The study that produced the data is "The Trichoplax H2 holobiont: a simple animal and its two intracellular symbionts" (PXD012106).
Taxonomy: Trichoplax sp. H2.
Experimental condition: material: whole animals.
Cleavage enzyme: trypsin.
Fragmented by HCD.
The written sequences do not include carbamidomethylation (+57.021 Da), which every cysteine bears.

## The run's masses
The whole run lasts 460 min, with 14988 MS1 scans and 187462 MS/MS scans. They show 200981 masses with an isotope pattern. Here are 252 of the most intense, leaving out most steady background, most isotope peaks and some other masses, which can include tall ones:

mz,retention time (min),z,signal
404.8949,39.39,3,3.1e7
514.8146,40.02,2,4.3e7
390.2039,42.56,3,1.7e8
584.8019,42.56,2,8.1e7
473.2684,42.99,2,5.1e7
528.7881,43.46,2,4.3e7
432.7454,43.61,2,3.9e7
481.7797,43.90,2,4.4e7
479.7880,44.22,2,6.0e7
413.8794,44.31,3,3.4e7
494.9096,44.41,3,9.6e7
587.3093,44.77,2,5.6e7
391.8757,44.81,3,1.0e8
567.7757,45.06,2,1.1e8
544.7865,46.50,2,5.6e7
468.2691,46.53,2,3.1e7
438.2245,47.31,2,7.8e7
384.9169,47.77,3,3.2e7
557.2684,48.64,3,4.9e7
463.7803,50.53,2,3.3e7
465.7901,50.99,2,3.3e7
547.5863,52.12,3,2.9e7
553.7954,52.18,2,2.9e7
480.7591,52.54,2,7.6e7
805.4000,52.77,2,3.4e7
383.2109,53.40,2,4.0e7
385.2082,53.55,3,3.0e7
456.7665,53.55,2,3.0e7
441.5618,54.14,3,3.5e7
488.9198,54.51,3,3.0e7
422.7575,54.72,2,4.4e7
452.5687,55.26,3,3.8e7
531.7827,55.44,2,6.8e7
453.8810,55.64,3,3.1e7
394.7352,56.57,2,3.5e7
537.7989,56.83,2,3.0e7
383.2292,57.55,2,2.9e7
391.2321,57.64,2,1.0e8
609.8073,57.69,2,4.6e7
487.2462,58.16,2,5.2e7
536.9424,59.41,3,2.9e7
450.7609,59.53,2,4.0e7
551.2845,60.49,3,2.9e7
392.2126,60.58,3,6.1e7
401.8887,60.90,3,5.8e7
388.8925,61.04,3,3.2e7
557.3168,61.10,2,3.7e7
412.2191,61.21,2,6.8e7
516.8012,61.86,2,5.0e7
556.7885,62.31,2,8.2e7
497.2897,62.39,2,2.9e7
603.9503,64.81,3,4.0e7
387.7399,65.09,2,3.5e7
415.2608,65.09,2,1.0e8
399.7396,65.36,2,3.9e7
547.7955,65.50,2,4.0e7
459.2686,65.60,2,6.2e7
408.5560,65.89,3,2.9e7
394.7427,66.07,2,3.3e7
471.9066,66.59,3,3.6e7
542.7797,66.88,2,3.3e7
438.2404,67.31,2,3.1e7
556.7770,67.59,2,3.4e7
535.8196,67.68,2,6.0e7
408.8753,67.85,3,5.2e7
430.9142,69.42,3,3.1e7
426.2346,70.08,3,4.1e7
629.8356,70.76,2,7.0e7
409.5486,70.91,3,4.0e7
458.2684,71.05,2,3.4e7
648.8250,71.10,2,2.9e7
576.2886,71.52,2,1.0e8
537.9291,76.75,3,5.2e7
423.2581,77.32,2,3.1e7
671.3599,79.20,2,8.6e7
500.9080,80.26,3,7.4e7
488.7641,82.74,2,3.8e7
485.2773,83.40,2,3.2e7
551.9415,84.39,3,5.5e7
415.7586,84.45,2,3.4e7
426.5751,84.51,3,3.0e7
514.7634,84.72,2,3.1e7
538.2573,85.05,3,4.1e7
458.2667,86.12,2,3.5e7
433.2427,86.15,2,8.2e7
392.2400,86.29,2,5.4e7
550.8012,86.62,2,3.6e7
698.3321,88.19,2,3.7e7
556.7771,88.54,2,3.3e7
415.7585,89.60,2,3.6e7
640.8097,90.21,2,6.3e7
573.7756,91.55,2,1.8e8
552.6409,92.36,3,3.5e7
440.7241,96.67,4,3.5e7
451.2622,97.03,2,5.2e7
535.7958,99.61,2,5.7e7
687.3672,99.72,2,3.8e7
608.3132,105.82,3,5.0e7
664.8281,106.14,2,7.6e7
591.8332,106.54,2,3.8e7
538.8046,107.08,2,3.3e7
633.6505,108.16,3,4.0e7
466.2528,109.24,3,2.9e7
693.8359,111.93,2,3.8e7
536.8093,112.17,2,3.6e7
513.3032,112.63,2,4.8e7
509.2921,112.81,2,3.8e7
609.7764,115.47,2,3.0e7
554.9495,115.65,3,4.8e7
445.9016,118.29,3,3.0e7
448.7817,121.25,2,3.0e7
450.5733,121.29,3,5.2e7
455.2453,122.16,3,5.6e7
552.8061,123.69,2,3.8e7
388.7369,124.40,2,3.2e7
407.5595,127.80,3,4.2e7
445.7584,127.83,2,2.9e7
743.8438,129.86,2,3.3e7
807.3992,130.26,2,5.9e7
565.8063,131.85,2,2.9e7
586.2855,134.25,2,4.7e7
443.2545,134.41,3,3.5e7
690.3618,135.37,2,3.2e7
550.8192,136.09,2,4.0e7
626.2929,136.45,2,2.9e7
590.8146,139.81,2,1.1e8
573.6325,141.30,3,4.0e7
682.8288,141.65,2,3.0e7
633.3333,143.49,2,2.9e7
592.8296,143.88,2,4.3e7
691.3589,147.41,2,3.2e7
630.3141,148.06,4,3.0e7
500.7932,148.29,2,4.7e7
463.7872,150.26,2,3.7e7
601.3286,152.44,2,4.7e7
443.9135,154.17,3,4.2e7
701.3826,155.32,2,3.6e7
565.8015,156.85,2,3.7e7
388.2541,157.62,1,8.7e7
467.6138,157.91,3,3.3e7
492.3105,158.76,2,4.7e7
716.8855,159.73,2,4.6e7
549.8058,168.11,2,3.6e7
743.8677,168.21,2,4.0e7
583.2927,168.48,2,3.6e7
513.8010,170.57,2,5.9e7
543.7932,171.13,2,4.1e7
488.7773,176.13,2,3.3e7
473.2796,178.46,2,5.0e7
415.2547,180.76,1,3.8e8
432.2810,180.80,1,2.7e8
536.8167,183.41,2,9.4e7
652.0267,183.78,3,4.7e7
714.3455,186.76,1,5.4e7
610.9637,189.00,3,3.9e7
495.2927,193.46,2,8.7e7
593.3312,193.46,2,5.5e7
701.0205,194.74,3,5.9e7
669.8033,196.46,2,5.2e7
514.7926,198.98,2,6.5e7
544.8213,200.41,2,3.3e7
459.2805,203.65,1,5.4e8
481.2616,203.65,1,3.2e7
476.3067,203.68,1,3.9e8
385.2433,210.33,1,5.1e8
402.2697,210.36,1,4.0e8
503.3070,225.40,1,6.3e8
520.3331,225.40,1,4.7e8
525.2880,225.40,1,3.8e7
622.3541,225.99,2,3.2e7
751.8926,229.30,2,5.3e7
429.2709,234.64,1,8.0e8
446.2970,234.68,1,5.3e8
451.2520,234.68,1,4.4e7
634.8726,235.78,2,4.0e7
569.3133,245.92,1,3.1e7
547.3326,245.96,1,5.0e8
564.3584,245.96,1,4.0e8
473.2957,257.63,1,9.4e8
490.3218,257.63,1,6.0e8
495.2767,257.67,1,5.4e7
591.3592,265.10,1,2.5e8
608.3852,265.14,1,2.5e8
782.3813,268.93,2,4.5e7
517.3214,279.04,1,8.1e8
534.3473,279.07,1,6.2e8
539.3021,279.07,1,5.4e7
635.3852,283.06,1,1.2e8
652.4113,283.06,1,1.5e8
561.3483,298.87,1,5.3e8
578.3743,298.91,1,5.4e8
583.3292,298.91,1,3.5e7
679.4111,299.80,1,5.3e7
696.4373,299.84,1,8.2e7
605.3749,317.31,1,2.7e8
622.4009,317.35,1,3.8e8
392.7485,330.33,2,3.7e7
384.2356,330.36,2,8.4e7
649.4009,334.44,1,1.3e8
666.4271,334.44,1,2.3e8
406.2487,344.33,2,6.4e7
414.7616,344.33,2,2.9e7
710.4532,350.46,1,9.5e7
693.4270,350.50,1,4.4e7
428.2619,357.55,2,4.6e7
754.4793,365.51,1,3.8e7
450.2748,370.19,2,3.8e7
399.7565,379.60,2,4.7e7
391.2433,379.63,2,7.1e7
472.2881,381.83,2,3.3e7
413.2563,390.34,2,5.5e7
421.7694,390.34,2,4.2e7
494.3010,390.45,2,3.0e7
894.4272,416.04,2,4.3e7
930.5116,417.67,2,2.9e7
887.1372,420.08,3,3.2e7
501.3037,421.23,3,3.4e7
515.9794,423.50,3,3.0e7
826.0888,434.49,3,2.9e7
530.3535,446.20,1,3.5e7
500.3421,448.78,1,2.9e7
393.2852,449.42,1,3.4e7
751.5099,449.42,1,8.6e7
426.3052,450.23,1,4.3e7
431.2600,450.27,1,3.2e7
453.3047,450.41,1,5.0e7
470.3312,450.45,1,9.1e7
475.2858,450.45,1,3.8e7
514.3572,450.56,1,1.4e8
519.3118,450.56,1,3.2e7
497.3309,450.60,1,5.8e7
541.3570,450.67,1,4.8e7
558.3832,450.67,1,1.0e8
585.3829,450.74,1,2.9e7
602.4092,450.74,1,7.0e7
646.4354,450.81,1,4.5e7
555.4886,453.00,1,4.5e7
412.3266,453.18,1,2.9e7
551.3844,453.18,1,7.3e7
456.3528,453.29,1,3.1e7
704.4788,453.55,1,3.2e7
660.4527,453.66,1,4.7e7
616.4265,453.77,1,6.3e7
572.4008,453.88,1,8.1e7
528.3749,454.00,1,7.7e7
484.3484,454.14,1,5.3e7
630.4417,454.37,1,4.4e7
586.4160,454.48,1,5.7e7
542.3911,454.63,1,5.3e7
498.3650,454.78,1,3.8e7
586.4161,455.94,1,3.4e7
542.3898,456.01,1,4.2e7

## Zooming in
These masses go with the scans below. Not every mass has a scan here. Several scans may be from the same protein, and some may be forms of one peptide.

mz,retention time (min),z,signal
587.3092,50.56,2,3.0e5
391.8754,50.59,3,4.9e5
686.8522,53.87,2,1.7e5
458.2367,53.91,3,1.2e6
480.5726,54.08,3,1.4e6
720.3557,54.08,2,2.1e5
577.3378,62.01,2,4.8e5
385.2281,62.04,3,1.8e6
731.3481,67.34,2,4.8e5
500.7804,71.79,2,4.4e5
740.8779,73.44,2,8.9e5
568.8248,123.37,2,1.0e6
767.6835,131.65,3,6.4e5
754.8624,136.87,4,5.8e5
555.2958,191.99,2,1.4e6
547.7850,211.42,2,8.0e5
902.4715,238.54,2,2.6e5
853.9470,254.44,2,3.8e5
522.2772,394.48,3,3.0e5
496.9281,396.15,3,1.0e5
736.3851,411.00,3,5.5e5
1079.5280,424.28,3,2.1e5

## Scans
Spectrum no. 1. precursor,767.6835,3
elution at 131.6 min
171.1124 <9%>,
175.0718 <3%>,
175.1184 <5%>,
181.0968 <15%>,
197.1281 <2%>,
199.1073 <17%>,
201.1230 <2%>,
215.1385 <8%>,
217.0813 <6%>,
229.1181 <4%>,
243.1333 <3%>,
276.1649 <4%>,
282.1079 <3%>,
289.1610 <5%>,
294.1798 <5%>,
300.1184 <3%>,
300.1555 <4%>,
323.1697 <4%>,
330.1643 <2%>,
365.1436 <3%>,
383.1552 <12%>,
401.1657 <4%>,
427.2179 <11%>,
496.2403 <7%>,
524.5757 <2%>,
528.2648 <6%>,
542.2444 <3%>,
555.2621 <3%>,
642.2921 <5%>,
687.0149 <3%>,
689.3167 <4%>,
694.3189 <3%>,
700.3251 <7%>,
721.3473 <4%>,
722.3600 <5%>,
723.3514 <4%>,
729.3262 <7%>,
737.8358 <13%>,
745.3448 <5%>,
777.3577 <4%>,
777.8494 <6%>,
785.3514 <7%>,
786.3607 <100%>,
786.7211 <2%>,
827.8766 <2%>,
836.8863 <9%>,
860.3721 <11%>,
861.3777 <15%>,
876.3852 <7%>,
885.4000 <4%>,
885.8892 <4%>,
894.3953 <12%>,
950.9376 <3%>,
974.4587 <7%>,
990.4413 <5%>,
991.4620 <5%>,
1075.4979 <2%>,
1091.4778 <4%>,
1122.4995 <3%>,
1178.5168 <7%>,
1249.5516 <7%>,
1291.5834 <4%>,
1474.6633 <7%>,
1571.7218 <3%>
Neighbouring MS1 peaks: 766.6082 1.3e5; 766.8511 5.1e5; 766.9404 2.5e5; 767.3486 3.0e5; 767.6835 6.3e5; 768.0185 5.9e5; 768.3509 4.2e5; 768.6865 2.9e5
Annotated peaks: 171.11 internal-PT-CO; 175.07 a2; 175.12 y1; 181.10 internal-PT-H2O; 197.13 internal-TI-H2O; 199.11 internal-PT; 201.12 internal-ID-CO; 215.14 internal-TI; 217.08 internal-DT; 229.12 internal-ID; 282.11 b3-H2O; 289.16 y2; 300.12 b3; 323.17 internal-PPQ; 330.16 internal-TID; 383.16 b4-H2O; 401.17 b4; 427.22 internal-PTID; 496.24 b5-H2O; 528.26 internal-PTIDT; 555.26 y4; 642.29 y5; 700.33 y19(3+); 729.33 y6; 737.84 y13(2+); 777.36 y14-H2O(2+); 777.85 y14-NH3(2+); 786.36 y14(2+); 827.88 y15-H2O(2+); 836.89 y15(2+); 885.40 y16-H2O(2+); 885.89 y16-NH3(2+); 894.40 y16(2+); 950.94 y17(2+); 990.44 y8; 1091.48 y9; 1178.52 y10; 1249.55 y11; 1474.66 y13; 1571.72 y14
Putative peptide: DSPTIDTPPQASTNFSSHENR
Confidence: 0.99
From: Sorting nexin (TRIADDRAFT_52067, B3RLN7, Trichoplax adhaerens)

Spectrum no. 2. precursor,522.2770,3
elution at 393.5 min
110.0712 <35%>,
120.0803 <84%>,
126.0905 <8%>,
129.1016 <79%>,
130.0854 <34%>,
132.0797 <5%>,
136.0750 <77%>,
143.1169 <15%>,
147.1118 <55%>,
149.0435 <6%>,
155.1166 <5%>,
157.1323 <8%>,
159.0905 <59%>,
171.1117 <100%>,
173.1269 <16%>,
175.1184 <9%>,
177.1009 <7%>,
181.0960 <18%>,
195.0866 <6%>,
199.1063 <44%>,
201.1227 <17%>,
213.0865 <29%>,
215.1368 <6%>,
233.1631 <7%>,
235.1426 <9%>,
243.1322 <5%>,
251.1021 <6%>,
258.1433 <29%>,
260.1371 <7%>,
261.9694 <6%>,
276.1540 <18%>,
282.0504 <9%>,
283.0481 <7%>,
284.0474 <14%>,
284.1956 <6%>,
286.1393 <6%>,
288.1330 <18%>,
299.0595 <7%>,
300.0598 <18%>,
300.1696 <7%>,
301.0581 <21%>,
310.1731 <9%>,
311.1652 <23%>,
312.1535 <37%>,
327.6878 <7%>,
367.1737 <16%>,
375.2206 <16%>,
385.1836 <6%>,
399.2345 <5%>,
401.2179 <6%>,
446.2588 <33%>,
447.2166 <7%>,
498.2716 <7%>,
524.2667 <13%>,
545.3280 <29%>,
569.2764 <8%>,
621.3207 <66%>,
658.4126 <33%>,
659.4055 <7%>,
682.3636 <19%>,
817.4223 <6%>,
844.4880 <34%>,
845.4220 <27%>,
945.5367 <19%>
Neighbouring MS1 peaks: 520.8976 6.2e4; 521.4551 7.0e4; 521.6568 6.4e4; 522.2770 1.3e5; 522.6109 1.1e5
Annotated peaks: 110.07 imm. H; 120.08 imm. F; 129.10 y1-H2O; 130.09 y1-NH3; 136.08 imm. Y; 147.11 y1; 177.10 a2; 284.20 internal-IGI; 310.17 y2; 311.17 y5(2+); 312.15 internal-VPD; 524.27 y4; 569.28 b6; 621.32 y5; 682.36 b7; 845.42 b8
Putative peptide: GFGHIGIYVPDVYK
Confidence: 0.99
From: lactoylglutathione lyase (TRIADDRAFT_63308, B3S0P6, Trichoplax adhaerens)

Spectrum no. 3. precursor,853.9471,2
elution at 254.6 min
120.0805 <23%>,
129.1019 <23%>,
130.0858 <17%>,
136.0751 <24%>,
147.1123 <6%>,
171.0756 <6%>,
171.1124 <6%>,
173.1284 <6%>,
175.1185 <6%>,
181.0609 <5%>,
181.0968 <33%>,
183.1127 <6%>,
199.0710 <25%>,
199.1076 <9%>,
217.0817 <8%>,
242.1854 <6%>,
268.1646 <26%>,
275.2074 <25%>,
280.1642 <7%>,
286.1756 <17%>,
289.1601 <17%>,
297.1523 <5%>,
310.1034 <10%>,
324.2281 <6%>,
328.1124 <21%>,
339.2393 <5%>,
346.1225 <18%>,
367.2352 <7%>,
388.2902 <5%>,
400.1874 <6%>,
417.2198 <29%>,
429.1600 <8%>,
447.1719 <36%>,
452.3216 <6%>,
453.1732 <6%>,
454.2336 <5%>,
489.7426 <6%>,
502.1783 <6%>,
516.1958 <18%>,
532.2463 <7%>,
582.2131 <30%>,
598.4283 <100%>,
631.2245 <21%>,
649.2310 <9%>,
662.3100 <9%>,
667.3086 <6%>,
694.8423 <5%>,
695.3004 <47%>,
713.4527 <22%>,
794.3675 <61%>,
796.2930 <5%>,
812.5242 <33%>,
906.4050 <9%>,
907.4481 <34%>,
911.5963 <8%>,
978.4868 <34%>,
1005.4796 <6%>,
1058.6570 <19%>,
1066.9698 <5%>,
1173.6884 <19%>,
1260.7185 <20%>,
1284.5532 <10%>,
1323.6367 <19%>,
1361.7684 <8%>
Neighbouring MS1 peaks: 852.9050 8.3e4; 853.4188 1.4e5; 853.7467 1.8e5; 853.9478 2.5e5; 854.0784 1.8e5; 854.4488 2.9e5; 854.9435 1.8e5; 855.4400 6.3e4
Annotated peaks: 120.08 imm. F; 129.10 y1-H2O; 130.09 y1-NH3; 147.11 y1; 199.07 b2-H2O; 217.08 b2; 242.19 internal-LK; 275.21 y2; 324.23 internal-PLL; 328.11 b3-H2O; 346.12 b3; 388.29 y3; 429.16 b4-H2O; 447.17 b4; 452.32 internal-PLLK; 516.20 b5-H2O; 598.43 y5; 631.22 b6-H2O; 649.23 b6; 713.45 y6; 796.29 b7; 812.52 y7; 911.60 y8; 1058.66 y9; 1173.69 y10; 1260.72 y11; 1361.77 y12
Putative peptide: [Acetyl]-SSETSDFVVDPLLKK
Confidence: 0.99
From: DUF4440 domain-containing protein (TRIADDRAFT_55838, B3RW02, Trichoplax adhaerens)

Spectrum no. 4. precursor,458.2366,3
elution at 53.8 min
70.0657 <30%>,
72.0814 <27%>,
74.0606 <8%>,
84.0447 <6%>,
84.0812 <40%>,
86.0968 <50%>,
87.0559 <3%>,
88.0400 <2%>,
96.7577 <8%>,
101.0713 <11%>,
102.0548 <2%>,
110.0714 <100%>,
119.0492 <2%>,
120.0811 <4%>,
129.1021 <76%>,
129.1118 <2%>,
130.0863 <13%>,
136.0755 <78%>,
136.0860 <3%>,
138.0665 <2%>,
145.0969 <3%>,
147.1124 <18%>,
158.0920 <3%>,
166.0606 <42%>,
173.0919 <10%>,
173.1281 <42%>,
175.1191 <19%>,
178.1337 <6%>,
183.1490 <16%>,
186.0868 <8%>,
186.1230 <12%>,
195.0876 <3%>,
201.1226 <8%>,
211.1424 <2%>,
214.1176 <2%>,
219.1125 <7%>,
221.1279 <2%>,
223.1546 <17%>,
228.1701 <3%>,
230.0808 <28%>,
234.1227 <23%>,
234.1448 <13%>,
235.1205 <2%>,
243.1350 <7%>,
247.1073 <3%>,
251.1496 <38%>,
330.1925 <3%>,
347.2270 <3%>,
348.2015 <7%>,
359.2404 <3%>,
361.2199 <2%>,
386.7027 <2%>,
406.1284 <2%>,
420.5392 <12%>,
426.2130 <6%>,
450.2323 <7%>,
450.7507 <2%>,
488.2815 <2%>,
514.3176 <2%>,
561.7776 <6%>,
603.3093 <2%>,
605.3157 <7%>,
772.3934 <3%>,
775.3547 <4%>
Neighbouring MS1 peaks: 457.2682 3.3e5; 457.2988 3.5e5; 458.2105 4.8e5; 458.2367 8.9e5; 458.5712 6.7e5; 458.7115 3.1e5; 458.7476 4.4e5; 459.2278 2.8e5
Annotated peaks: 70.07 imm. P; 84.04 imm. E-H2O; 86.10 imm. L/I; 88.04 imm. D; 102.05 imm. E; 110.07 imm. H; 129.11 imm. R; 158.09 y1-NH3; 175.12 y1; 223.15 a2; 251.15 b2; 330.19 b3-H2O; 348.20 b3; 359.24 y3; 420.54 y11(3+); 488.28 y4; 561.78 y10(2+); 603.31 y5; 775.35 y7
Putative peptide: IHPIHGDDEAIR
Confidence: 0.99
From: Sorting nexin (TRIADDRAFT_52067, B3RLN7, Trichoplax adhaerens)

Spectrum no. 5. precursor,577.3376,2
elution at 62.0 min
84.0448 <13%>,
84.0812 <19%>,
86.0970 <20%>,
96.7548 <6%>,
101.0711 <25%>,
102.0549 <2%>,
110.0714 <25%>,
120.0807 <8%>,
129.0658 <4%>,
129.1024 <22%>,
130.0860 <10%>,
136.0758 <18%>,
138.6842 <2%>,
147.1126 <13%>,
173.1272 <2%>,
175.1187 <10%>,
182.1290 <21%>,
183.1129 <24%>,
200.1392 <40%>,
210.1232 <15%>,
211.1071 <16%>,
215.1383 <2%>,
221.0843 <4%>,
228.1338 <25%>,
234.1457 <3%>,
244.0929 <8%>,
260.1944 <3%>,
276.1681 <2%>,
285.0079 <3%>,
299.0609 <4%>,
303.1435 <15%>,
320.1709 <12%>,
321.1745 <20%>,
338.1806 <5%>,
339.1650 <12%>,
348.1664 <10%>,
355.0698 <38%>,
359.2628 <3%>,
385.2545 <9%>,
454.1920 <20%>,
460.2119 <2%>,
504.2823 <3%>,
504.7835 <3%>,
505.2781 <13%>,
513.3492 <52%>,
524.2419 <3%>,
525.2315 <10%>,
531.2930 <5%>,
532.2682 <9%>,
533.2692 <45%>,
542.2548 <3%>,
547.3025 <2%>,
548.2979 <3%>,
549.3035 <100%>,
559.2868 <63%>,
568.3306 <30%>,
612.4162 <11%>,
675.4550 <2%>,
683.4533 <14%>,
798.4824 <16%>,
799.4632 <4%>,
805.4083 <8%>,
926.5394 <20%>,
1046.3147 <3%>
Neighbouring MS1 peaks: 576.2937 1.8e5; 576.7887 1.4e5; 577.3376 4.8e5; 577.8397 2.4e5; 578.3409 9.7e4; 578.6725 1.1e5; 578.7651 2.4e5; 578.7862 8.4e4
Annotated peaks: 84.04 imm. Q-NH3; 84.08 imm. K-NH3; 86.10 imm. L/I; 101.07 a1; 129.10 y1-H2O; 130.09 y1-NH3; 147.11 y1; 200.14 a2; 210.12 b2-H2O; 211.11 b2-NH3; 228.13 b2; 338.18 b3-H2O; 339.17 b3-NH3; 454.19 b4-NH3; 504.28 b9(2+); 504.78 b9(2+) M+1; 513.35 y4; 524.24 b5-H2O; 525.23 b5-NH3; 542.25 b5; 568.33 parent-H2O(2+); 612.42 y5; 683.45 y6; 798.48 y7; 926.54 y8
Putative peptide: QVQDAVPLRK
Confidence: 0.99
From: Sorting nexin (TRIADDRAFT_52067, B3RLN7, Trichoplax adhaerens)

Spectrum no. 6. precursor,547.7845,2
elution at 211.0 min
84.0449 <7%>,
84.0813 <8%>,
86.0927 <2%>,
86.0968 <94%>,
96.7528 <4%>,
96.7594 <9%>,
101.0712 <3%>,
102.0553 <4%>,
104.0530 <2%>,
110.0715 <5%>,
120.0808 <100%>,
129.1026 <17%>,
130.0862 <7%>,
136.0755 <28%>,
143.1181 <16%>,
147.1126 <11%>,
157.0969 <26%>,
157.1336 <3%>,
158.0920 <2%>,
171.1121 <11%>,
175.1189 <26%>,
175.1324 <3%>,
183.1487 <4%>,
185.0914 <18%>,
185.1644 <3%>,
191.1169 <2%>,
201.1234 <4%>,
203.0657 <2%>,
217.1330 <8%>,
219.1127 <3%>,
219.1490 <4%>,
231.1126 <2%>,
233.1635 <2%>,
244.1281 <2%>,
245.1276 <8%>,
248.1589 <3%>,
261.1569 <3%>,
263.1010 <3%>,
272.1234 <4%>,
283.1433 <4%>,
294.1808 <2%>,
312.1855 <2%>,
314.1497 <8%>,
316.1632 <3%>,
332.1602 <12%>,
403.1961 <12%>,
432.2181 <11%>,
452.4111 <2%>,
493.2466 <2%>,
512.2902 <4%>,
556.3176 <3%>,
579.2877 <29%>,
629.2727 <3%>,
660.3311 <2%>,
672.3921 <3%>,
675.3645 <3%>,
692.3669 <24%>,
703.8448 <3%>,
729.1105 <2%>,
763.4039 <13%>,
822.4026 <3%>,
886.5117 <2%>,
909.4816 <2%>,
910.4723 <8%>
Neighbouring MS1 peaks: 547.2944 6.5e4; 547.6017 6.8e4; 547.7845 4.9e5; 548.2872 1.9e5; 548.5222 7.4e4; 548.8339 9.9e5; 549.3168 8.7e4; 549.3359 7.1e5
Annotated peaks: 84.04 imm. E-H2O; 86.10 imm. L/I; 102.06 imm. E; 120.08 imm. F; 157.10 a2; 158.09 y1-NH3; 175.12 y1; 185.09 b2; 191.12 internal-FA-CO; 217.13 internal-PF-CO; 219.11 internal-FA; 233.16 internal-IF-CO; 245.13 internal-PF; 261.16 internal-IF; 314.15 b3-H2O; 316.16 internal-PFA; 332.16 b3; 403.20 b4; 432.22 y4; 579.29 y5; 692.37 y6; 763.40 y7; 910.47 y8
Putative peptide: SPFAIFGAER
Confidence: 0.99
From: Sorting nexin (TRIADDRAFT_52067, B3RLN7, Trichoplax adhaerens)

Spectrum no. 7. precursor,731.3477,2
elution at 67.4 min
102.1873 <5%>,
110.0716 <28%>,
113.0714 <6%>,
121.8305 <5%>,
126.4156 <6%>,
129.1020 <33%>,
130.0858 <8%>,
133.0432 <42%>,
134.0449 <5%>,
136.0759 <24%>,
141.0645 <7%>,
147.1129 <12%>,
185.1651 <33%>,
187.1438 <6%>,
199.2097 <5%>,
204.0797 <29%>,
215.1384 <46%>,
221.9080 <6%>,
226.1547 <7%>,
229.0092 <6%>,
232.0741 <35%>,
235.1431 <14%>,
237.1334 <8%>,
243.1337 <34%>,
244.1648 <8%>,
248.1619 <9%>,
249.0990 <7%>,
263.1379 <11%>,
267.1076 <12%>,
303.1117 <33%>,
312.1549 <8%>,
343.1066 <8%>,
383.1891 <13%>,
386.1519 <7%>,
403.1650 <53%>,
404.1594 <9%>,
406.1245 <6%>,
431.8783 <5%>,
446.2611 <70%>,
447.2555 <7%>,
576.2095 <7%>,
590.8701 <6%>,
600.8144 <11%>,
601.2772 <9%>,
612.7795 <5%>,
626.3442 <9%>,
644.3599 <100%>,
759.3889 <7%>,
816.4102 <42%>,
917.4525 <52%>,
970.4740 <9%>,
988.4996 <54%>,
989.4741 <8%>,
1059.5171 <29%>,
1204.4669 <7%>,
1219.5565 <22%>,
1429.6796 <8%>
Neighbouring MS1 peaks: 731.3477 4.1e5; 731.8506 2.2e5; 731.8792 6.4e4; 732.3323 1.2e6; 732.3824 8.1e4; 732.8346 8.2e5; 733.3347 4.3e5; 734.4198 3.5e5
Annotated peaks: 129.10 y1-H2O; 130.09 y1-NH3; 133.04 imm. C(cam); 134.04 imm. C(cam) M+1; 147.11 y1; 204.08 internal-CA-CO; 215.14 a2; 232.07 internal-CA; 243.13 b2; 248.16 y2; 303.11 internal-CAA; 403.17 b3; 404.16 internal-CAAT; 446.26 y4; 601.28 y12-H2O(2+); 626.34 y6-H2O; 644.36 y6; 759.39 y7; 816.41 y8; 917.45 y9; 970.47 y10-H2O; 988.50 y10; 1219.56 y12
Putative peptide: LECAATGDPTPTTK
Confidence: 0.99
From: G-protein coupled receptors family 2 profile 2 domain-containing protein (TRIADDRAFT_60087, B3S796, Trichoplax adhaerens)

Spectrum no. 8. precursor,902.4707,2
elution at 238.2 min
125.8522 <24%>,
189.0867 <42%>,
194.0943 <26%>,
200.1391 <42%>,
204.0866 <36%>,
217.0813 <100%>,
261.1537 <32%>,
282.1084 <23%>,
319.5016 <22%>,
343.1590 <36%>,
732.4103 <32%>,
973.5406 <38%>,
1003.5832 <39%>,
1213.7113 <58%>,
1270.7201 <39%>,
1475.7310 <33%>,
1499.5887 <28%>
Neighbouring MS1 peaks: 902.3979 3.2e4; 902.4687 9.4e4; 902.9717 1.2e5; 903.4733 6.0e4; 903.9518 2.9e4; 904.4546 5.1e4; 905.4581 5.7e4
Annotated peaks: 189.09 a2; 217.08 b2; 261.15 y2; 1003.58 y10; 1213.71 y12; 1270.72 y13
Putative peptide: SEDTTGPITGLALSSINK
Confidence: 0.90
From: SEC7 domain-containing protein (TRIADDRAFT_24514, B3RW53, Trichoplax adhaerens)

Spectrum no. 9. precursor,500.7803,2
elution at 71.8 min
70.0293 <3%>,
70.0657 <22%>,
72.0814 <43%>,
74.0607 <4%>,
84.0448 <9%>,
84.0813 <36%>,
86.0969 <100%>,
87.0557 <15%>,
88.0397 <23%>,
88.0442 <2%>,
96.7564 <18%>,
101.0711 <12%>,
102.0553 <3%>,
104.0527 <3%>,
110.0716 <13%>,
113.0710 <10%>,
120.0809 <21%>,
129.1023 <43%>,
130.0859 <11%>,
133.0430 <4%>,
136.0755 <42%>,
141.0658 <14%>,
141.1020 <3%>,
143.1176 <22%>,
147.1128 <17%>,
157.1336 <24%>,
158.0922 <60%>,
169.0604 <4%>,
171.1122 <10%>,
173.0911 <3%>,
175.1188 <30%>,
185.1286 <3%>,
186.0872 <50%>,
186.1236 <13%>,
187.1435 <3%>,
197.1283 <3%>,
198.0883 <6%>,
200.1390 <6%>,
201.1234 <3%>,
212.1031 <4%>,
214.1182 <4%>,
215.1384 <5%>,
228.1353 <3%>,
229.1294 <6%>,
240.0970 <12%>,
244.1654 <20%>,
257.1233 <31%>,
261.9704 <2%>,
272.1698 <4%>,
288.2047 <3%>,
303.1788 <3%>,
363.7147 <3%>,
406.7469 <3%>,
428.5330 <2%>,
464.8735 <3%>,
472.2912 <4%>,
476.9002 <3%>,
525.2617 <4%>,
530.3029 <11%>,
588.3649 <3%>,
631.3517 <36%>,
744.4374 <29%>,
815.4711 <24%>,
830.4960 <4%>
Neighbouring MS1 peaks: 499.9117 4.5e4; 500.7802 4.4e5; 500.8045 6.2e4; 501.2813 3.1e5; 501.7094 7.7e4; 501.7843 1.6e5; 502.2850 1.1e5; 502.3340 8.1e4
Annotated peaks: 74.06 imm. T; 84.04 imm. Q-NH3; 86.10 imm. L/I; 87.06 a1; 101.07 imm. Q; 157.13 internal-AL-CO; 158.09 a2; 169.06 b2-NH3; 175.12 y1; 185.13 internal-AL; 186.09 b2; 187.14 internal-LT-CO; 197.13 internal-LT-H2O; 200.14 internal-NL-CO; 215.14 internal-LT; 228.14 internal-NL; 229.13 a3; 240.10 b3-NH3; 257.12 b3; 303.18 y2; 363.71 y6-H2O(2+); 530.30 y4; 631.35 y5; 744.44 y6; 815.47 y7
Putative peptide: NAALTNLQR
Confidence: 0.99
From: SEC7 domain-containing protein (TRIADDRAFT_24514, B3RW53, Trichoplax adhaerens)

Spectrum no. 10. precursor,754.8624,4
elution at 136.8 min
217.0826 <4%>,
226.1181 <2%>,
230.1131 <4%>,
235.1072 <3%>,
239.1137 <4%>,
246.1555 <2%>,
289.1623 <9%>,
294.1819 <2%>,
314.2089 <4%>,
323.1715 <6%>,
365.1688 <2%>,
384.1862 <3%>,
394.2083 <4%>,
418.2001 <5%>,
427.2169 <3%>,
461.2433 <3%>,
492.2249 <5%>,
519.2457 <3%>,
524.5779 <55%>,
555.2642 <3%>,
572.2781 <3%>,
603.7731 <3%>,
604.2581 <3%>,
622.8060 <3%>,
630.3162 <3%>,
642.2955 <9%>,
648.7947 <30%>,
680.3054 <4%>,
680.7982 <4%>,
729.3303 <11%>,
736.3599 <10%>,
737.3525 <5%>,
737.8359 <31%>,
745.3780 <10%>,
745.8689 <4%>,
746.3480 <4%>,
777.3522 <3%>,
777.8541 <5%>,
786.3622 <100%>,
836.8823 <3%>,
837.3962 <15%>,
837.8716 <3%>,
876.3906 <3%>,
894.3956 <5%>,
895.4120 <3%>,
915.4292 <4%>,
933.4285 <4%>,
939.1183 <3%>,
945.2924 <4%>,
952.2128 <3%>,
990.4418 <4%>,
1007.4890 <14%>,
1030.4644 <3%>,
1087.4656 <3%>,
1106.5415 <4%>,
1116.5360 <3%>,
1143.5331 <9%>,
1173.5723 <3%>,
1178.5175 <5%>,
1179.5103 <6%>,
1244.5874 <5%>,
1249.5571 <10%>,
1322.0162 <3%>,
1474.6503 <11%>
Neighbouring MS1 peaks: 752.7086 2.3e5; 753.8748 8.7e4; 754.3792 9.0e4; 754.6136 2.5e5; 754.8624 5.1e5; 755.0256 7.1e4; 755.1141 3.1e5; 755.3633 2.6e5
Annotated peaks: 217.08 internal-ES; 226.12 internal-PQ; 235.11 internal-FS; 289.16 y2; 314.21 b3; 323.17 internal-PPQ; 365.17 y6(2+); 384.19 internal-PQAS; 394.21 internal-PPQA; 418.20 y3; 427.22 internal-PTID; 492.22 y13(3+); 524.58 y14(3+); 555.26 y4; 642.30 y5; 680.31 y12-H2O(2+); 680.80 y12-NH3(2+); 729.33 y6; 737.84 y13(2+); 777.35 y14-H2O(2+); 777.85 y14-NH3(2+); 786.36 y14(2+); 836.88 y15(2+); 876.39 y7; 894.40 y16(2+); 939.12 y26(3+); 990.44 y8; 1178.52 y10; 1249.56 y11; 1474.65 y13
Putative peptide: TVIGESKDSPTIDTPPQASTNFSSHENR picked at isotope +1
Confidence: 0.99
From: Sorting nexin (TRIADDRAFT_52067, B3RLN7, Trichoplax adhaerens)

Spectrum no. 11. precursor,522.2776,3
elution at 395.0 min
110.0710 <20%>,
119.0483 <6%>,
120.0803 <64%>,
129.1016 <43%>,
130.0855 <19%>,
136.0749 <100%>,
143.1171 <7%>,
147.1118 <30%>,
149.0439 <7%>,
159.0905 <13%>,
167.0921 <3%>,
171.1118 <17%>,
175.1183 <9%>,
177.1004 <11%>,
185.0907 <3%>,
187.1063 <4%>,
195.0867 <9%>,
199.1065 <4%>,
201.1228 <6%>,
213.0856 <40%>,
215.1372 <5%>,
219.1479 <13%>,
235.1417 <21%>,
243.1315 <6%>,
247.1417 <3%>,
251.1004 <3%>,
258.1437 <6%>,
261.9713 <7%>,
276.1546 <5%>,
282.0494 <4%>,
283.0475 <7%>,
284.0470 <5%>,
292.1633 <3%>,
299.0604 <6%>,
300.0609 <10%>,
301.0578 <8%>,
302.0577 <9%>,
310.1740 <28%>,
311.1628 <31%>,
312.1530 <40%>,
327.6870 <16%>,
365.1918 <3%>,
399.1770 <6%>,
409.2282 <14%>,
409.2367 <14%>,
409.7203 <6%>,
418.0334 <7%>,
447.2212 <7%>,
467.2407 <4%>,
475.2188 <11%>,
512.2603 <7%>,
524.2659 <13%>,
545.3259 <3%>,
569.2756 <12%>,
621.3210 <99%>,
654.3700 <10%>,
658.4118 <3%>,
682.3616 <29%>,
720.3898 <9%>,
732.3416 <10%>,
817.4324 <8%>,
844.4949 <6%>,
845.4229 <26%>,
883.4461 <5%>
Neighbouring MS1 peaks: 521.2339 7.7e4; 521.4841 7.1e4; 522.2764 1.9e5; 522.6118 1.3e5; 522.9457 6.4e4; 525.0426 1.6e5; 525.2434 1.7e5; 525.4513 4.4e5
The same precursor as scan 2, but 2 min later. The peaks in common include that scan's b6, b7, b8, y1, y2, y4, y5 and y5(2+).
Annotated peaks: 110.07 imm. H; 120.08 imm. F; 129.10 y1-H2O; 130.09 y1-NH3; 136.07 imm. Y; 143.12 internal-IG-CO; 147.11 y1; 167.09 internal-GH-CO; 171.11 internal-IG; 177.10 a2; 185.09 internal-PD-CO; 195.09 internal-GH; 213.09 internal-PD; 292.16 y2-H2O; 310.17 y2; 311.16 y5(2+); 312.15 internal-VPD; 365.19 internal-GHIG; 399.18 b4; 409.24 y3; 512.26 b5; 524.27 y4; 569.28 b6; 621.32 y5; 654.37 a7; 682.36 b7; 720.39 y6; 817.43 a8; 845.42 b8; 883.45 y7
Putative peptide: GFGHIGIYVPDVYK
Confidence: 0.99
From: lactoylglutathione lyase (TRIADDRAFT_63308, B3S0P6, Trichoplax adhaerens)

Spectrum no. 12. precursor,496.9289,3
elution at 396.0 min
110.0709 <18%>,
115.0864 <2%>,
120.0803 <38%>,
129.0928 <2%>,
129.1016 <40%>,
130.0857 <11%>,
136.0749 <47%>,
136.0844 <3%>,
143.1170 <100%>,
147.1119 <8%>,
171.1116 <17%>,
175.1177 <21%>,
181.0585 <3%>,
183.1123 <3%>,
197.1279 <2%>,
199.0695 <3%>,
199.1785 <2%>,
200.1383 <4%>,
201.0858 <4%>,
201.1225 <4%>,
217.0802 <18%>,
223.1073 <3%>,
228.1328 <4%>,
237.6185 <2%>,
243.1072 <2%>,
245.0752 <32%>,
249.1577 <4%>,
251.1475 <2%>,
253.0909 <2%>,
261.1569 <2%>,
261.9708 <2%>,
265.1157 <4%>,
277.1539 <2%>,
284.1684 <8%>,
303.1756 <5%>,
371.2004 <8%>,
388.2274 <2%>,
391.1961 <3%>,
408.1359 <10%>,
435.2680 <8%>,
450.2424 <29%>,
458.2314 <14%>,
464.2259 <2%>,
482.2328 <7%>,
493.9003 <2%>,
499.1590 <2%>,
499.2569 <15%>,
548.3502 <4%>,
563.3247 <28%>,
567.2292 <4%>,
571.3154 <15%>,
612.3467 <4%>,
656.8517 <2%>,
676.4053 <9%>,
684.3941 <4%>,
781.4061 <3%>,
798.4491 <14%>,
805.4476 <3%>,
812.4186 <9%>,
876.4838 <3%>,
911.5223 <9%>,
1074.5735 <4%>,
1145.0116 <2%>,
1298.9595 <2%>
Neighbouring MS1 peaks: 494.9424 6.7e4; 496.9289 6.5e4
Annotated peaks: 110.07 imm. H; 129.10 y1-H2O; 130.09 y1-NH3; 136.07 imm. Y; 143.12 a2; 147.11 y1; 171.11 b2; 183.11 internal-LS-H2O; 200.14 internal-LN-CO; 201.12 internal-LS; 217.08 internal-DE-CO; 228.13 internal-LN; 245.08 internal-DE; 277.15 y5-H2O(2+); 284.17 y2; 371.20 y3; 391.20 internal-YLN; 408.14 internal-DEY; 458.23 y4; 571.32 y5; 684.39 y6; 781.41 y7-NH3; 798.45 y7; 911.52 y8; 1074.57 y9
Putative peptide: GLDEYLNLLSSHK
Confidence: 0.99
From: Sorting nexin (TRIADDRAFT_52067, B3RLN7, Trichoplax adhaerens)
Probable co-eluting peptide: KQNQLAELLFQR/3 at m/z 496.62, with 175.12 y1; 303.18 y2; 450.24 y3; 499.26 b4; 563.32 y4; 676.41 y5; 805.45 y6; 812.42 b7; 876.48 y7

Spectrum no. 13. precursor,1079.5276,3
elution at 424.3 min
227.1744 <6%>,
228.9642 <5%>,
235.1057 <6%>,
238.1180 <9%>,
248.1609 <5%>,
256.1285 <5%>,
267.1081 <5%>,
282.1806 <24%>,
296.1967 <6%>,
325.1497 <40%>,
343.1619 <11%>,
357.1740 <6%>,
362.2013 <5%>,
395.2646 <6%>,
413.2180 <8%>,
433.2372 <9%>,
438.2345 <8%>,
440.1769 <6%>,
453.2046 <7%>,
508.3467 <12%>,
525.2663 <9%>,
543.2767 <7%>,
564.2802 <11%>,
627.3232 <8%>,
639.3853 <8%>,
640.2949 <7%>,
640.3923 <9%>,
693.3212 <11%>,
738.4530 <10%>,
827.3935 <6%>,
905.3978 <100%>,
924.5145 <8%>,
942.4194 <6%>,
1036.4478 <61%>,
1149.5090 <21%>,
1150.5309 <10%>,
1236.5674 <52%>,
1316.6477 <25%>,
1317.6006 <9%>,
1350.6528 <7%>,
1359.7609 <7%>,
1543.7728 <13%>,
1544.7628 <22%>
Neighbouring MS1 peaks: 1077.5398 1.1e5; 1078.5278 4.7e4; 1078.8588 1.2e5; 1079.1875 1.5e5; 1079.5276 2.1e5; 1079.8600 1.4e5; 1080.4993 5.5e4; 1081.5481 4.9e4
Annotated peaks: 227.17 b2; 238.12 internal-PTG-H2O; 248.16 y2; 256.13 internal-PTG; 282.18 internal-LPA; 343.16 internal-PTGS; 362.20 y3; 395.26 b4; 413.22 internal-PALM; 433.24 y4; 453.20 y8(2+); 508.35 b5; 543.28 internal-PTGSIS; 564.28 y5; 639.39 b6; 640.39 b6 M+1; 693.32 y6; 738.45 b7; 905.40 y8; 924.51 b9; 1036.45 y9; 1149.51 y10; 1236.57 y11; 1543.77 b14
Putative peptide: LLPALMVDAEDFLDPTGSISIMPDEMANTK picked at isotope +2
Confidence: 0.99
From: SEC7 domain-containing protein (TRIADDRAFT_24514, B3RW53, Trichoplax adhaerens)

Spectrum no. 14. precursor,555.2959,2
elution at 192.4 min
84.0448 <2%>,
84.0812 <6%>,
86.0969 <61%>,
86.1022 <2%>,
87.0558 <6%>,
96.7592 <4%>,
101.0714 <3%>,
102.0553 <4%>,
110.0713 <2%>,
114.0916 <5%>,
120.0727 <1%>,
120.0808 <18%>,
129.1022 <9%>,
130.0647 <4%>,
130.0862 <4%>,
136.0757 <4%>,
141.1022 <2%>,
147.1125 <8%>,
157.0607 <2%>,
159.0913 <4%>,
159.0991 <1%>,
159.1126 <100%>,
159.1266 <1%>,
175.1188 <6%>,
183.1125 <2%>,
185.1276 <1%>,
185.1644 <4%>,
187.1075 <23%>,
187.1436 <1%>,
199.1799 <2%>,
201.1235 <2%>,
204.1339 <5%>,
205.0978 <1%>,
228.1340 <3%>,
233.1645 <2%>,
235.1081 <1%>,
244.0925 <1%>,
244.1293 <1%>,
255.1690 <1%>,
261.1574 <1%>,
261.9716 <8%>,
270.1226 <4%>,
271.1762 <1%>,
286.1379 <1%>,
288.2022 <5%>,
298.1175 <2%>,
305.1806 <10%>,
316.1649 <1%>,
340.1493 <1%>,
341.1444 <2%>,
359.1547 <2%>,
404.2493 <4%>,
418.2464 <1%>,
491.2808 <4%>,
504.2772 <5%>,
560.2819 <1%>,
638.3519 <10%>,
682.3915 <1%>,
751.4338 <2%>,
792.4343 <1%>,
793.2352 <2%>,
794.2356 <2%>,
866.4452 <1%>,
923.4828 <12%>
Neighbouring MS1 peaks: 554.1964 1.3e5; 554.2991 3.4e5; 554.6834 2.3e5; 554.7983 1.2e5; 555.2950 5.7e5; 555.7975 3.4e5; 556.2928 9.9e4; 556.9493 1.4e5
Annotated peaks: 84.08 imm. K-NH3; 86.10 imm. L/I; 120.08 imm. F; 129.10 y1-H2O; 130.09 y1-NH3; 147.11 y1; 159.11 a2; 183.11 internal-VT-H2O; 187.11 b2; 201.12 internal-VT; 204.13 y2; 233.16 internal-IF-CO; 235.11 internal-FS; 244.13 b3; 261.16 internal-IF; 286.14 internal-GDI; 305.18 y3; 341.14 b4-H2O; 359.15 b4; 404.25 y4; 491.28 y5; 638.35 y6; 751.43 y7; 923.48 y9
Putative peptide: SVGDIFSVTGK
Confidence: 0.99
From: Sorting nexin (TRIADDRAFT_52067, B3RLN7, Trichoplax adhaerens)

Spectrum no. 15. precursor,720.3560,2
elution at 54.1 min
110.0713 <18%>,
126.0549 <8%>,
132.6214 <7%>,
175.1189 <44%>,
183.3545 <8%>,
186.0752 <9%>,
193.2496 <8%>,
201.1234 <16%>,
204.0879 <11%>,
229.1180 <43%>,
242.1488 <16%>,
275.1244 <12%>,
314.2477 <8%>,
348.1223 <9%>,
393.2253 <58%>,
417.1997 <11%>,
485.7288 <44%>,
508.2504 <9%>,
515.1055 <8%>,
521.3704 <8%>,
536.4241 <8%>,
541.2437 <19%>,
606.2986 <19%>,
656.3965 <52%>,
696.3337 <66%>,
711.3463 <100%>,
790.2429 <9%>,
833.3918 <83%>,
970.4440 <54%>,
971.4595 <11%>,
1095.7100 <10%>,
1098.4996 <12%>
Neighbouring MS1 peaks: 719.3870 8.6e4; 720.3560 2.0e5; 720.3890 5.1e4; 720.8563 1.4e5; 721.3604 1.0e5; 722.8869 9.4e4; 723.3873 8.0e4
Annotated peaks: 110.07 imm. H; 175.12 y1; 201.12 a2; 229.12 b2; 242.15 internal-LQ; 275.12 internal-HH; 393.23 y3; 417.20 y7(2+); 485.73 y8(2+); 508.25 y4; 541.24 y9-NH3(2+); 606.30 y10(2+); 696.33 y6; 711.35 parent-H2O(2+); 833.39 y7; 970.44 y8; 1098.50 y9
Putative peptide: EVLQHHSTDFAR
Confidence: 0.99
From: Sorting nexin (TRIADDRAFT_52067, B3RLN7, Trichoplax adhaerens)

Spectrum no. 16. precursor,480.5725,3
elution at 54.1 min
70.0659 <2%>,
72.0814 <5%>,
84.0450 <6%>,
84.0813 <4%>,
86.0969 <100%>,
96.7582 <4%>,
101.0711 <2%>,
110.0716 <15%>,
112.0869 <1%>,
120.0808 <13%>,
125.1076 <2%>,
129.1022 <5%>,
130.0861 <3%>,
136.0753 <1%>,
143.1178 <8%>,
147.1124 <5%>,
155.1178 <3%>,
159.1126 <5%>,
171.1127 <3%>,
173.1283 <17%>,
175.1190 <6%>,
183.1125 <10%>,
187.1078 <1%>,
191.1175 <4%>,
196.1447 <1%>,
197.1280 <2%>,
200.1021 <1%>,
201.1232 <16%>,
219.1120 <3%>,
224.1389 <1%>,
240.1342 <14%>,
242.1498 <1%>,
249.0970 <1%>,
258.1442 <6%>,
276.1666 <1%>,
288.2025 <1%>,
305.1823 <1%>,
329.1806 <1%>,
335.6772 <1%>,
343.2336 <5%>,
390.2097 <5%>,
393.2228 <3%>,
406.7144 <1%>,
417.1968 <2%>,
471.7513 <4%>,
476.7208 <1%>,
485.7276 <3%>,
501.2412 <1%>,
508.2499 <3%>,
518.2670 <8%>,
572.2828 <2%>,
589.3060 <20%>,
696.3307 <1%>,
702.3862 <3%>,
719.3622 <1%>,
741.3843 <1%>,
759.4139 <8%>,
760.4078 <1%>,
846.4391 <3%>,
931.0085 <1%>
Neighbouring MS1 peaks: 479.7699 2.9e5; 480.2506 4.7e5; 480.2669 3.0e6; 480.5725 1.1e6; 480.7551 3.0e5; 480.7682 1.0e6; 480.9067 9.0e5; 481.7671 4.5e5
Same neutral mass as scan 15, at another charge and at about the same time. Recurring here: scan 15's y1, y3, y4, y6, y7(2+) and y8(2+).
Annotated peaks: 72.08 imm. V; 84.05 imm. E-H2O; 86.10 imm. L/I; 101.07 imm. Q; 110.07 imm. H; 112.09 imm. R-NH3; 120.08 imm. F; 175.12 y1; 191.12 internal-FA-CO; 201.12 a2; 219.11 internal-FA; 242.15 internal-LQ; 393.22 y3; 417.20 y7(2+); 476.72 y8-H2O(2+); 485.73 y8(2+); 508.25 y4; 589.31 b5-H2O; 696.33 y6
Putative peptide: EVLQHHSTDFAR
Confidence: 0.98
From: Sorting nexin (TRIADDRAFT_52067, B3RLN7, Trichoplax adhaerens)

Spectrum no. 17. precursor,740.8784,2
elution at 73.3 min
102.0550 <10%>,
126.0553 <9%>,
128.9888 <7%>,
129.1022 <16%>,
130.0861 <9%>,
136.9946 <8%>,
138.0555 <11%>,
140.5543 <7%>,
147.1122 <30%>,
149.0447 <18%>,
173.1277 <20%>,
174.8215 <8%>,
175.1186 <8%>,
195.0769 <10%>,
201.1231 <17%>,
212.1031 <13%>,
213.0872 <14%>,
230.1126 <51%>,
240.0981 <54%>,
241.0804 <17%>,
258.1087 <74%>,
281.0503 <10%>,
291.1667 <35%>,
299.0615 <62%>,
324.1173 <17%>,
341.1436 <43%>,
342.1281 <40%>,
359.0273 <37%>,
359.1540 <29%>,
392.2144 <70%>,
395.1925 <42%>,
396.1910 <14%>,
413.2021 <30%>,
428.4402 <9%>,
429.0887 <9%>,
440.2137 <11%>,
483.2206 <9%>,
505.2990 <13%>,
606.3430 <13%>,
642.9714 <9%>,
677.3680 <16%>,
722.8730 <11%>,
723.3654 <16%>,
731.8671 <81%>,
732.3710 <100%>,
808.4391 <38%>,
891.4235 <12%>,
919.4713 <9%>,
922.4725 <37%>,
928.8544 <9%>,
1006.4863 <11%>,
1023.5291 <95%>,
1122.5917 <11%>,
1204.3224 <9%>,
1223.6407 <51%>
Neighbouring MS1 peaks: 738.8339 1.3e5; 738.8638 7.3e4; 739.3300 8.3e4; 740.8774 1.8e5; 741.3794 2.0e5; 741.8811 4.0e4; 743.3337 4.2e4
Annotated peaks: 102.06 imm. E; 129.10 y1-H2O; 130.09 y1-NH3; 147.11 y1; 173.13 internal-TV-CO; 201.12 internal-TV; 230.11 a2; 240.10 b2-H2O; 241.08 b2-NH3; 258.11 b2; 291.17 y3; 341.14 b3-H2O; 342.13 b3-NH3; 359.15 b3; 392.21 y4; 440.21 b4-H2O; 505.30 y5; 606.34 y6; 731.87 parent-H2O(2+); 732.37 parent-NH3(2+); 808.44 y8; 922.47 y9; 1006.49 y10-NH3; 1023.53 y10; 1122.59 y11; 1223.64 y12
Putative peptide: QETVTNTTTITGSK
Confidence: 0.99
From: Sorting nexin (TRIADDRAFT_52067, B3RLN7, Trichoplax adhaerens)

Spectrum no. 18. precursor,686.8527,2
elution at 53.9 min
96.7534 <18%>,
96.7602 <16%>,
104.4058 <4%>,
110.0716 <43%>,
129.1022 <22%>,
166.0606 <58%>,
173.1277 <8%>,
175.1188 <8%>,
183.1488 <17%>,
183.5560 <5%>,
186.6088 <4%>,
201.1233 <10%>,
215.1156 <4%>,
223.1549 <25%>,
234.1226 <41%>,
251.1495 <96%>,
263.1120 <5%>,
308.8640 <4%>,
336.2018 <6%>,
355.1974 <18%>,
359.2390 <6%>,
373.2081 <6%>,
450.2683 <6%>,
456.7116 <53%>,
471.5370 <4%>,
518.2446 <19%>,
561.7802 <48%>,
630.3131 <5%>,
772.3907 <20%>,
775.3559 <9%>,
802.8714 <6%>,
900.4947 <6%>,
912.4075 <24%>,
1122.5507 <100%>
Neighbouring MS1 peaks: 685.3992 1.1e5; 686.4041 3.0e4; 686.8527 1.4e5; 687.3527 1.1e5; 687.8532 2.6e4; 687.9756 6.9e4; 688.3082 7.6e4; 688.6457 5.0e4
The same neutral mass as scan 4, in a different charge state and at about the same time. Recurring here: scan 4's b2, y1, y3, y7 and y10(2+).
Annotated peaks: 110.07 imm. H; 175.12 y1; 223.15 a2; 251.15 b2; 359.24 y3; 456.71 y8(2+); 561.78 y10(2+); 630.31 y11(2+); 775.36 y7; 912.41 y8; 1122.55 y10
Putative peptide: IHPIHGDDEAIR
Confidence: 0.99
From: Sorting nexin (TRIADDRAFT_52067, B3RLN7, Trichoplax adhaerens)

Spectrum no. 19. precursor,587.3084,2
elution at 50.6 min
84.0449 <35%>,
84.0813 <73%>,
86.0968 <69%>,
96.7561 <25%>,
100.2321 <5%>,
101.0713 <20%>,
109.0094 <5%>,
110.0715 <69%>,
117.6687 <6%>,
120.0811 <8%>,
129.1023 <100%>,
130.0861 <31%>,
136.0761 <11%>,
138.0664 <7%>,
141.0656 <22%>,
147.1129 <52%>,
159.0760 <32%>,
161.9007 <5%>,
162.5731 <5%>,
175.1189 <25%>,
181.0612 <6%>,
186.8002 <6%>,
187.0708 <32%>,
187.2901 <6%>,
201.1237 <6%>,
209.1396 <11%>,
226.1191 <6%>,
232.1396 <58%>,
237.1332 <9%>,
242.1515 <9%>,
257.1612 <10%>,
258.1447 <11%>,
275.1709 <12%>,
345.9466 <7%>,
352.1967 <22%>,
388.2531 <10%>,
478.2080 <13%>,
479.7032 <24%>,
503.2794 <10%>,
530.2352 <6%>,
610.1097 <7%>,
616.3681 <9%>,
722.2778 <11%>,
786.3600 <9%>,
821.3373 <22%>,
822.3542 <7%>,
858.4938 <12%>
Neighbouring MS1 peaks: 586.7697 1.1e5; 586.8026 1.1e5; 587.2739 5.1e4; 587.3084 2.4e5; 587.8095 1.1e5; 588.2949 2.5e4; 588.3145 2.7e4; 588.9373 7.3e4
Annotated peaks: 84.04 imm. E-H2O; 84.08 imm. K-NH3; 86.10 imm. L/I; 101.07 imm. Q; 129.10 y1-H2O; 130.09 y1-NH3; 147.11 y1; 159.08 a2; 187.07 b2; 257.16 y2-H2O; 258.14 y2-NH3; 275.17 y2; 388.25 y3; 503.28 y4; 616.37 y5; 786.36 b7; 858.49 y7
Putative peptide: GEENKLDIQK
Confidence: 0.99
From: Sorting nexin (TRIADDRAFT_52067, B3RLN7, Trichoplax adhaerens)

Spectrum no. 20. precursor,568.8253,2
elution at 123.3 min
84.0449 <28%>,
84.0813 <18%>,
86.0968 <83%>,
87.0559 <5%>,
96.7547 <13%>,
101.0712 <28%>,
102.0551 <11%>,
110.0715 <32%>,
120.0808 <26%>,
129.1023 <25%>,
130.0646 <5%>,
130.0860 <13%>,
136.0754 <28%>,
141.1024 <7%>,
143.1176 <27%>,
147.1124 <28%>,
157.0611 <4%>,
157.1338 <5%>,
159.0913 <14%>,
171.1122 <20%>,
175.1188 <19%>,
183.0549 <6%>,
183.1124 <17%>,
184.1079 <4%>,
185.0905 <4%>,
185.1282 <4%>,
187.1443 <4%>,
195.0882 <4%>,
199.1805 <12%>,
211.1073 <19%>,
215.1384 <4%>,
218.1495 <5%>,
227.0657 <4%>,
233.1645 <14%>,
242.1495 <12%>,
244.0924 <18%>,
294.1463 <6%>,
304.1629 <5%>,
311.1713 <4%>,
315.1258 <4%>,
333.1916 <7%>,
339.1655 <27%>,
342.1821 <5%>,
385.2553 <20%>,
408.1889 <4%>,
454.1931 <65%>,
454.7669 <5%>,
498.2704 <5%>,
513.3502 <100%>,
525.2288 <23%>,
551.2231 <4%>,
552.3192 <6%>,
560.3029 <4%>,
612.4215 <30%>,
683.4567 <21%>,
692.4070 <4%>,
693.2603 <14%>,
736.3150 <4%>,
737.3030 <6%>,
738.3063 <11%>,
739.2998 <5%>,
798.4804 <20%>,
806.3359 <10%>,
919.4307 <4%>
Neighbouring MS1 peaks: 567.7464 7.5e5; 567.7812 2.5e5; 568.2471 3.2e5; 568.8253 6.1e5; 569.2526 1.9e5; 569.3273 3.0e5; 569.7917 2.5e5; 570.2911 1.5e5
Compared with scan 5, the neutral mass is about 17.02 Da lighter. The peaks in common include that scan's y1, y4, y5, y6 and y7. Shifted by that mass: that scan's b2 to 211.11, b5 to 525.23.
Annotated peaks: 84.04 a1; 84.08 imm. K-NH3; 86.10 imm. L/I; 101.07 imm. Q; 129.10 y1-H2O; 130.09 y1-NH3; 143.12 internal-AV-CO; 147.11 y1; 171.11 internal-AV; 183.11 a2; 211.11 b2; 244.09 internal-QD; 311.17 a3; 339.17 b3; 454.19 b4; 454.77 y8-H2O(2+); 513.35 y4; 525.23 b5; 612.42 y5; 683.46 y6; 798.48 y7
Putative peptide: [Gln->pyro-Glu]-QVQDAVPLRK
Confidence: 0.99
From: Sorting nexin (TRIADDRAFT_52067, B3RLN7, Trichoplax adhaerens)

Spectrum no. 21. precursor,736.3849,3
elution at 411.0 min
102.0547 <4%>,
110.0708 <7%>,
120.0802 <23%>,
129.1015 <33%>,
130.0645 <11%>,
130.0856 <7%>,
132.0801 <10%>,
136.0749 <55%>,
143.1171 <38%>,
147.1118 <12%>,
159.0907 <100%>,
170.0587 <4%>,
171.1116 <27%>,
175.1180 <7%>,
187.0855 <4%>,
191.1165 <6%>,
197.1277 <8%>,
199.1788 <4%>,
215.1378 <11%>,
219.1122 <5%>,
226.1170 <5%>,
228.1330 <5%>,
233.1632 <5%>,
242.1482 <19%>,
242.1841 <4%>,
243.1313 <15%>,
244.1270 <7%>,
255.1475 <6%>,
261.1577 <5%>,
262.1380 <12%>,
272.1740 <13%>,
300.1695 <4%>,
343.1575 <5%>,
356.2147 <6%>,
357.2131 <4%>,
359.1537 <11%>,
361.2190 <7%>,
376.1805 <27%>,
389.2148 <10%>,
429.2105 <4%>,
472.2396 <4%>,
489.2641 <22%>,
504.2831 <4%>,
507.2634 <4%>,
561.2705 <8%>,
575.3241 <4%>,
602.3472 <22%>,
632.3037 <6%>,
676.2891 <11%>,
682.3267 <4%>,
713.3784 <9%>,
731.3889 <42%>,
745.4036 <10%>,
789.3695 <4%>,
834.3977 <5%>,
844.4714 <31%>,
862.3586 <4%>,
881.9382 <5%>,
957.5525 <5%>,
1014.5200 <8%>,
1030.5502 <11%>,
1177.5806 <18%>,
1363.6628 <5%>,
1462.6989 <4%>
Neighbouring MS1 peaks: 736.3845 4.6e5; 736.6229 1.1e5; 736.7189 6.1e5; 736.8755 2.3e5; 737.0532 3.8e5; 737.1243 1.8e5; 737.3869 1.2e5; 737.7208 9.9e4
Annotated peaks: 102.05 imm. E; 120.08 imm. F; 129.10 y1-H2O; 130.09 y1-NH3; 136.07 imm. Y; 143.12 a2; 147.11 y1; 159.09 imm. W; 171.11 b2; 191.12 internal-AF-CO; 215.14 internal-IE-CO; 219.11 internal-AF; 228.13 internal-LN; 233.16 internal-FI-CO; 242.15 b3; 242.18 internal-IK; 243.13 internal-IE; 244.13 y2-H2O; 261.16 internal-FI; 262.14 y2; 272.17 internal-WI-CO; 300.17 internal-WI; 343.16 internal-LND; 356.21 internal-IEI; 357.21 internal-IKD; 359.15 y3-NH3; 361.22 a4; 376.18 y3; 389.21 b4; 429.21 internal-WIE; 472.24 y4-NH3; 489.26 y4; 507.26 y8-NH3(2+); 602.35 y5; 682.33 b12(2+); 713.38 y6-H2O; 731.39 y6; 789.37 y13(2+); 844.47 y7; 1014.52 b10; 1030.55 y8; 1177.58 b11; 1363.66 b12; 1462.70 y12
Putative peptide: GLAFIKDPDGYWIEILNDK
Confidence: 0.99
From: lactoylglutathione lyase (TRIADDRAFT_63308, B3S0P6, Trichoplax adhaerens)

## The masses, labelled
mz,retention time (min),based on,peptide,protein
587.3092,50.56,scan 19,GEENKLDIQK,Sorting nexin (B3RLN7)
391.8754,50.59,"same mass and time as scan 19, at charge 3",GEENKLDIQK,Sorting nexin (B3RLN7)
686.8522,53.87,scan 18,IHPIHGDDEAIR,Sorting nexin (B3RLN7)
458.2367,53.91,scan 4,IHPIHGDDEAIR,Sorting nexin (B3RLN7)
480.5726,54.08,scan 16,EVLQHHSTDFAR,Sorting nexin (B3RLN7)
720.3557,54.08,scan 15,EVLQHHSTDFAR,Sorting nexin (B3RLN7)
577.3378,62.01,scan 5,QVQDAVPLRK,Sorting nexin (B3RLN7)
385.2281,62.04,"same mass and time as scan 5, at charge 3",QVQDAVPLRK,Sorting nexin (B3RLN7)
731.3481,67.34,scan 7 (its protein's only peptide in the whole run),LECAATGDPTPTTK,G-protein coupled receptors family 2 profile 2 domain-containing protein (B3S796) (rests on one peptide)
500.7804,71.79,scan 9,NAALTNLQR,SEC7 domain-containing protein (B3RW53)
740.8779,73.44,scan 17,QETVTNTTTITGSK,Sorting nexin (B3RLN7)
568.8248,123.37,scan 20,[Gln->pyro-Glu]-QVQDAVPLRK,Sorting nexin (B3RLN7)
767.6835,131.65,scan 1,DSPTIDTPPQASTNFSSHENR,Sorting nexin (B3RLN7)
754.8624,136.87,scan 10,TVIGESKDSPTIDTPPQASTNFSSHENR picked at isotope +1,Sorting nexin (B3RLN7)
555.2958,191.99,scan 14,SVGDIFSVTGK,Sorting nexin (B3RLN7)
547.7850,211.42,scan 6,SPFAIFGAER,Sorting nexin (B3RLN7)
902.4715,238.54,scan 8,SEDTTGPITGLALSSINK,SEC7 domain-containing protein (B3RW53)
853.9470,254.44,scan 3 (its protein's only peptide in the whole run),[Acetyl]-SSETSDFVVDPLLKK,DUF4440 domain-containing protein (B3RW02) (rests on one peptide)
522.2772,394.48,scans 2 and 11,GFGHIGIYVPDVYK,lactoylglutathione lyase (B3S0P6)
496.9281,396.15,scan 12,GLDEYLNLLSSHK,Sorting nexin (B3RLN7)
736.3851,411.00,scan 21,GLAFIKDPDGYWIEILNDK,lactoylglutathione lyase (B3S0P6)
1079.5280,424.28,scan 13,LLPALMVDAEDFLDPTGSISIMPDEMANTK picked at isotope +2,SEC7 domain-containing protein (B3RW53)

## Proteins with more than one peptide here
- Scans 1, 4, 5, 6, 10, 12, 14, 15, 16, 17, 18, 19 and 20: 10 peptides of Sorting nexin (TRIADDRAFT_52067, B3RLN7, Trichoplax adhaerens). These scans cover residues 102-115, 131-140, 144-153, 202-213, 347-358, 394-404, 410-432 and 519-546 of its 584 residues.
- Scans 2, 11 and 21: 2 peptides of lactoylglutathione lyase (TRIADDRAFT_63308, B3S0P6, Trichoplax adhaerens). These scans cover residues 116-129 and 152-170 of its 175 residues.
- Scans 8, 9 and 13: 3 peptides of SEC7 domain-containing protein (TRIADDRAFT_24514, B3RW53, Trichoplax adhaerens). These scans cover residues 76-93, 979-1008 and 1524-1532 of its 1718 residues.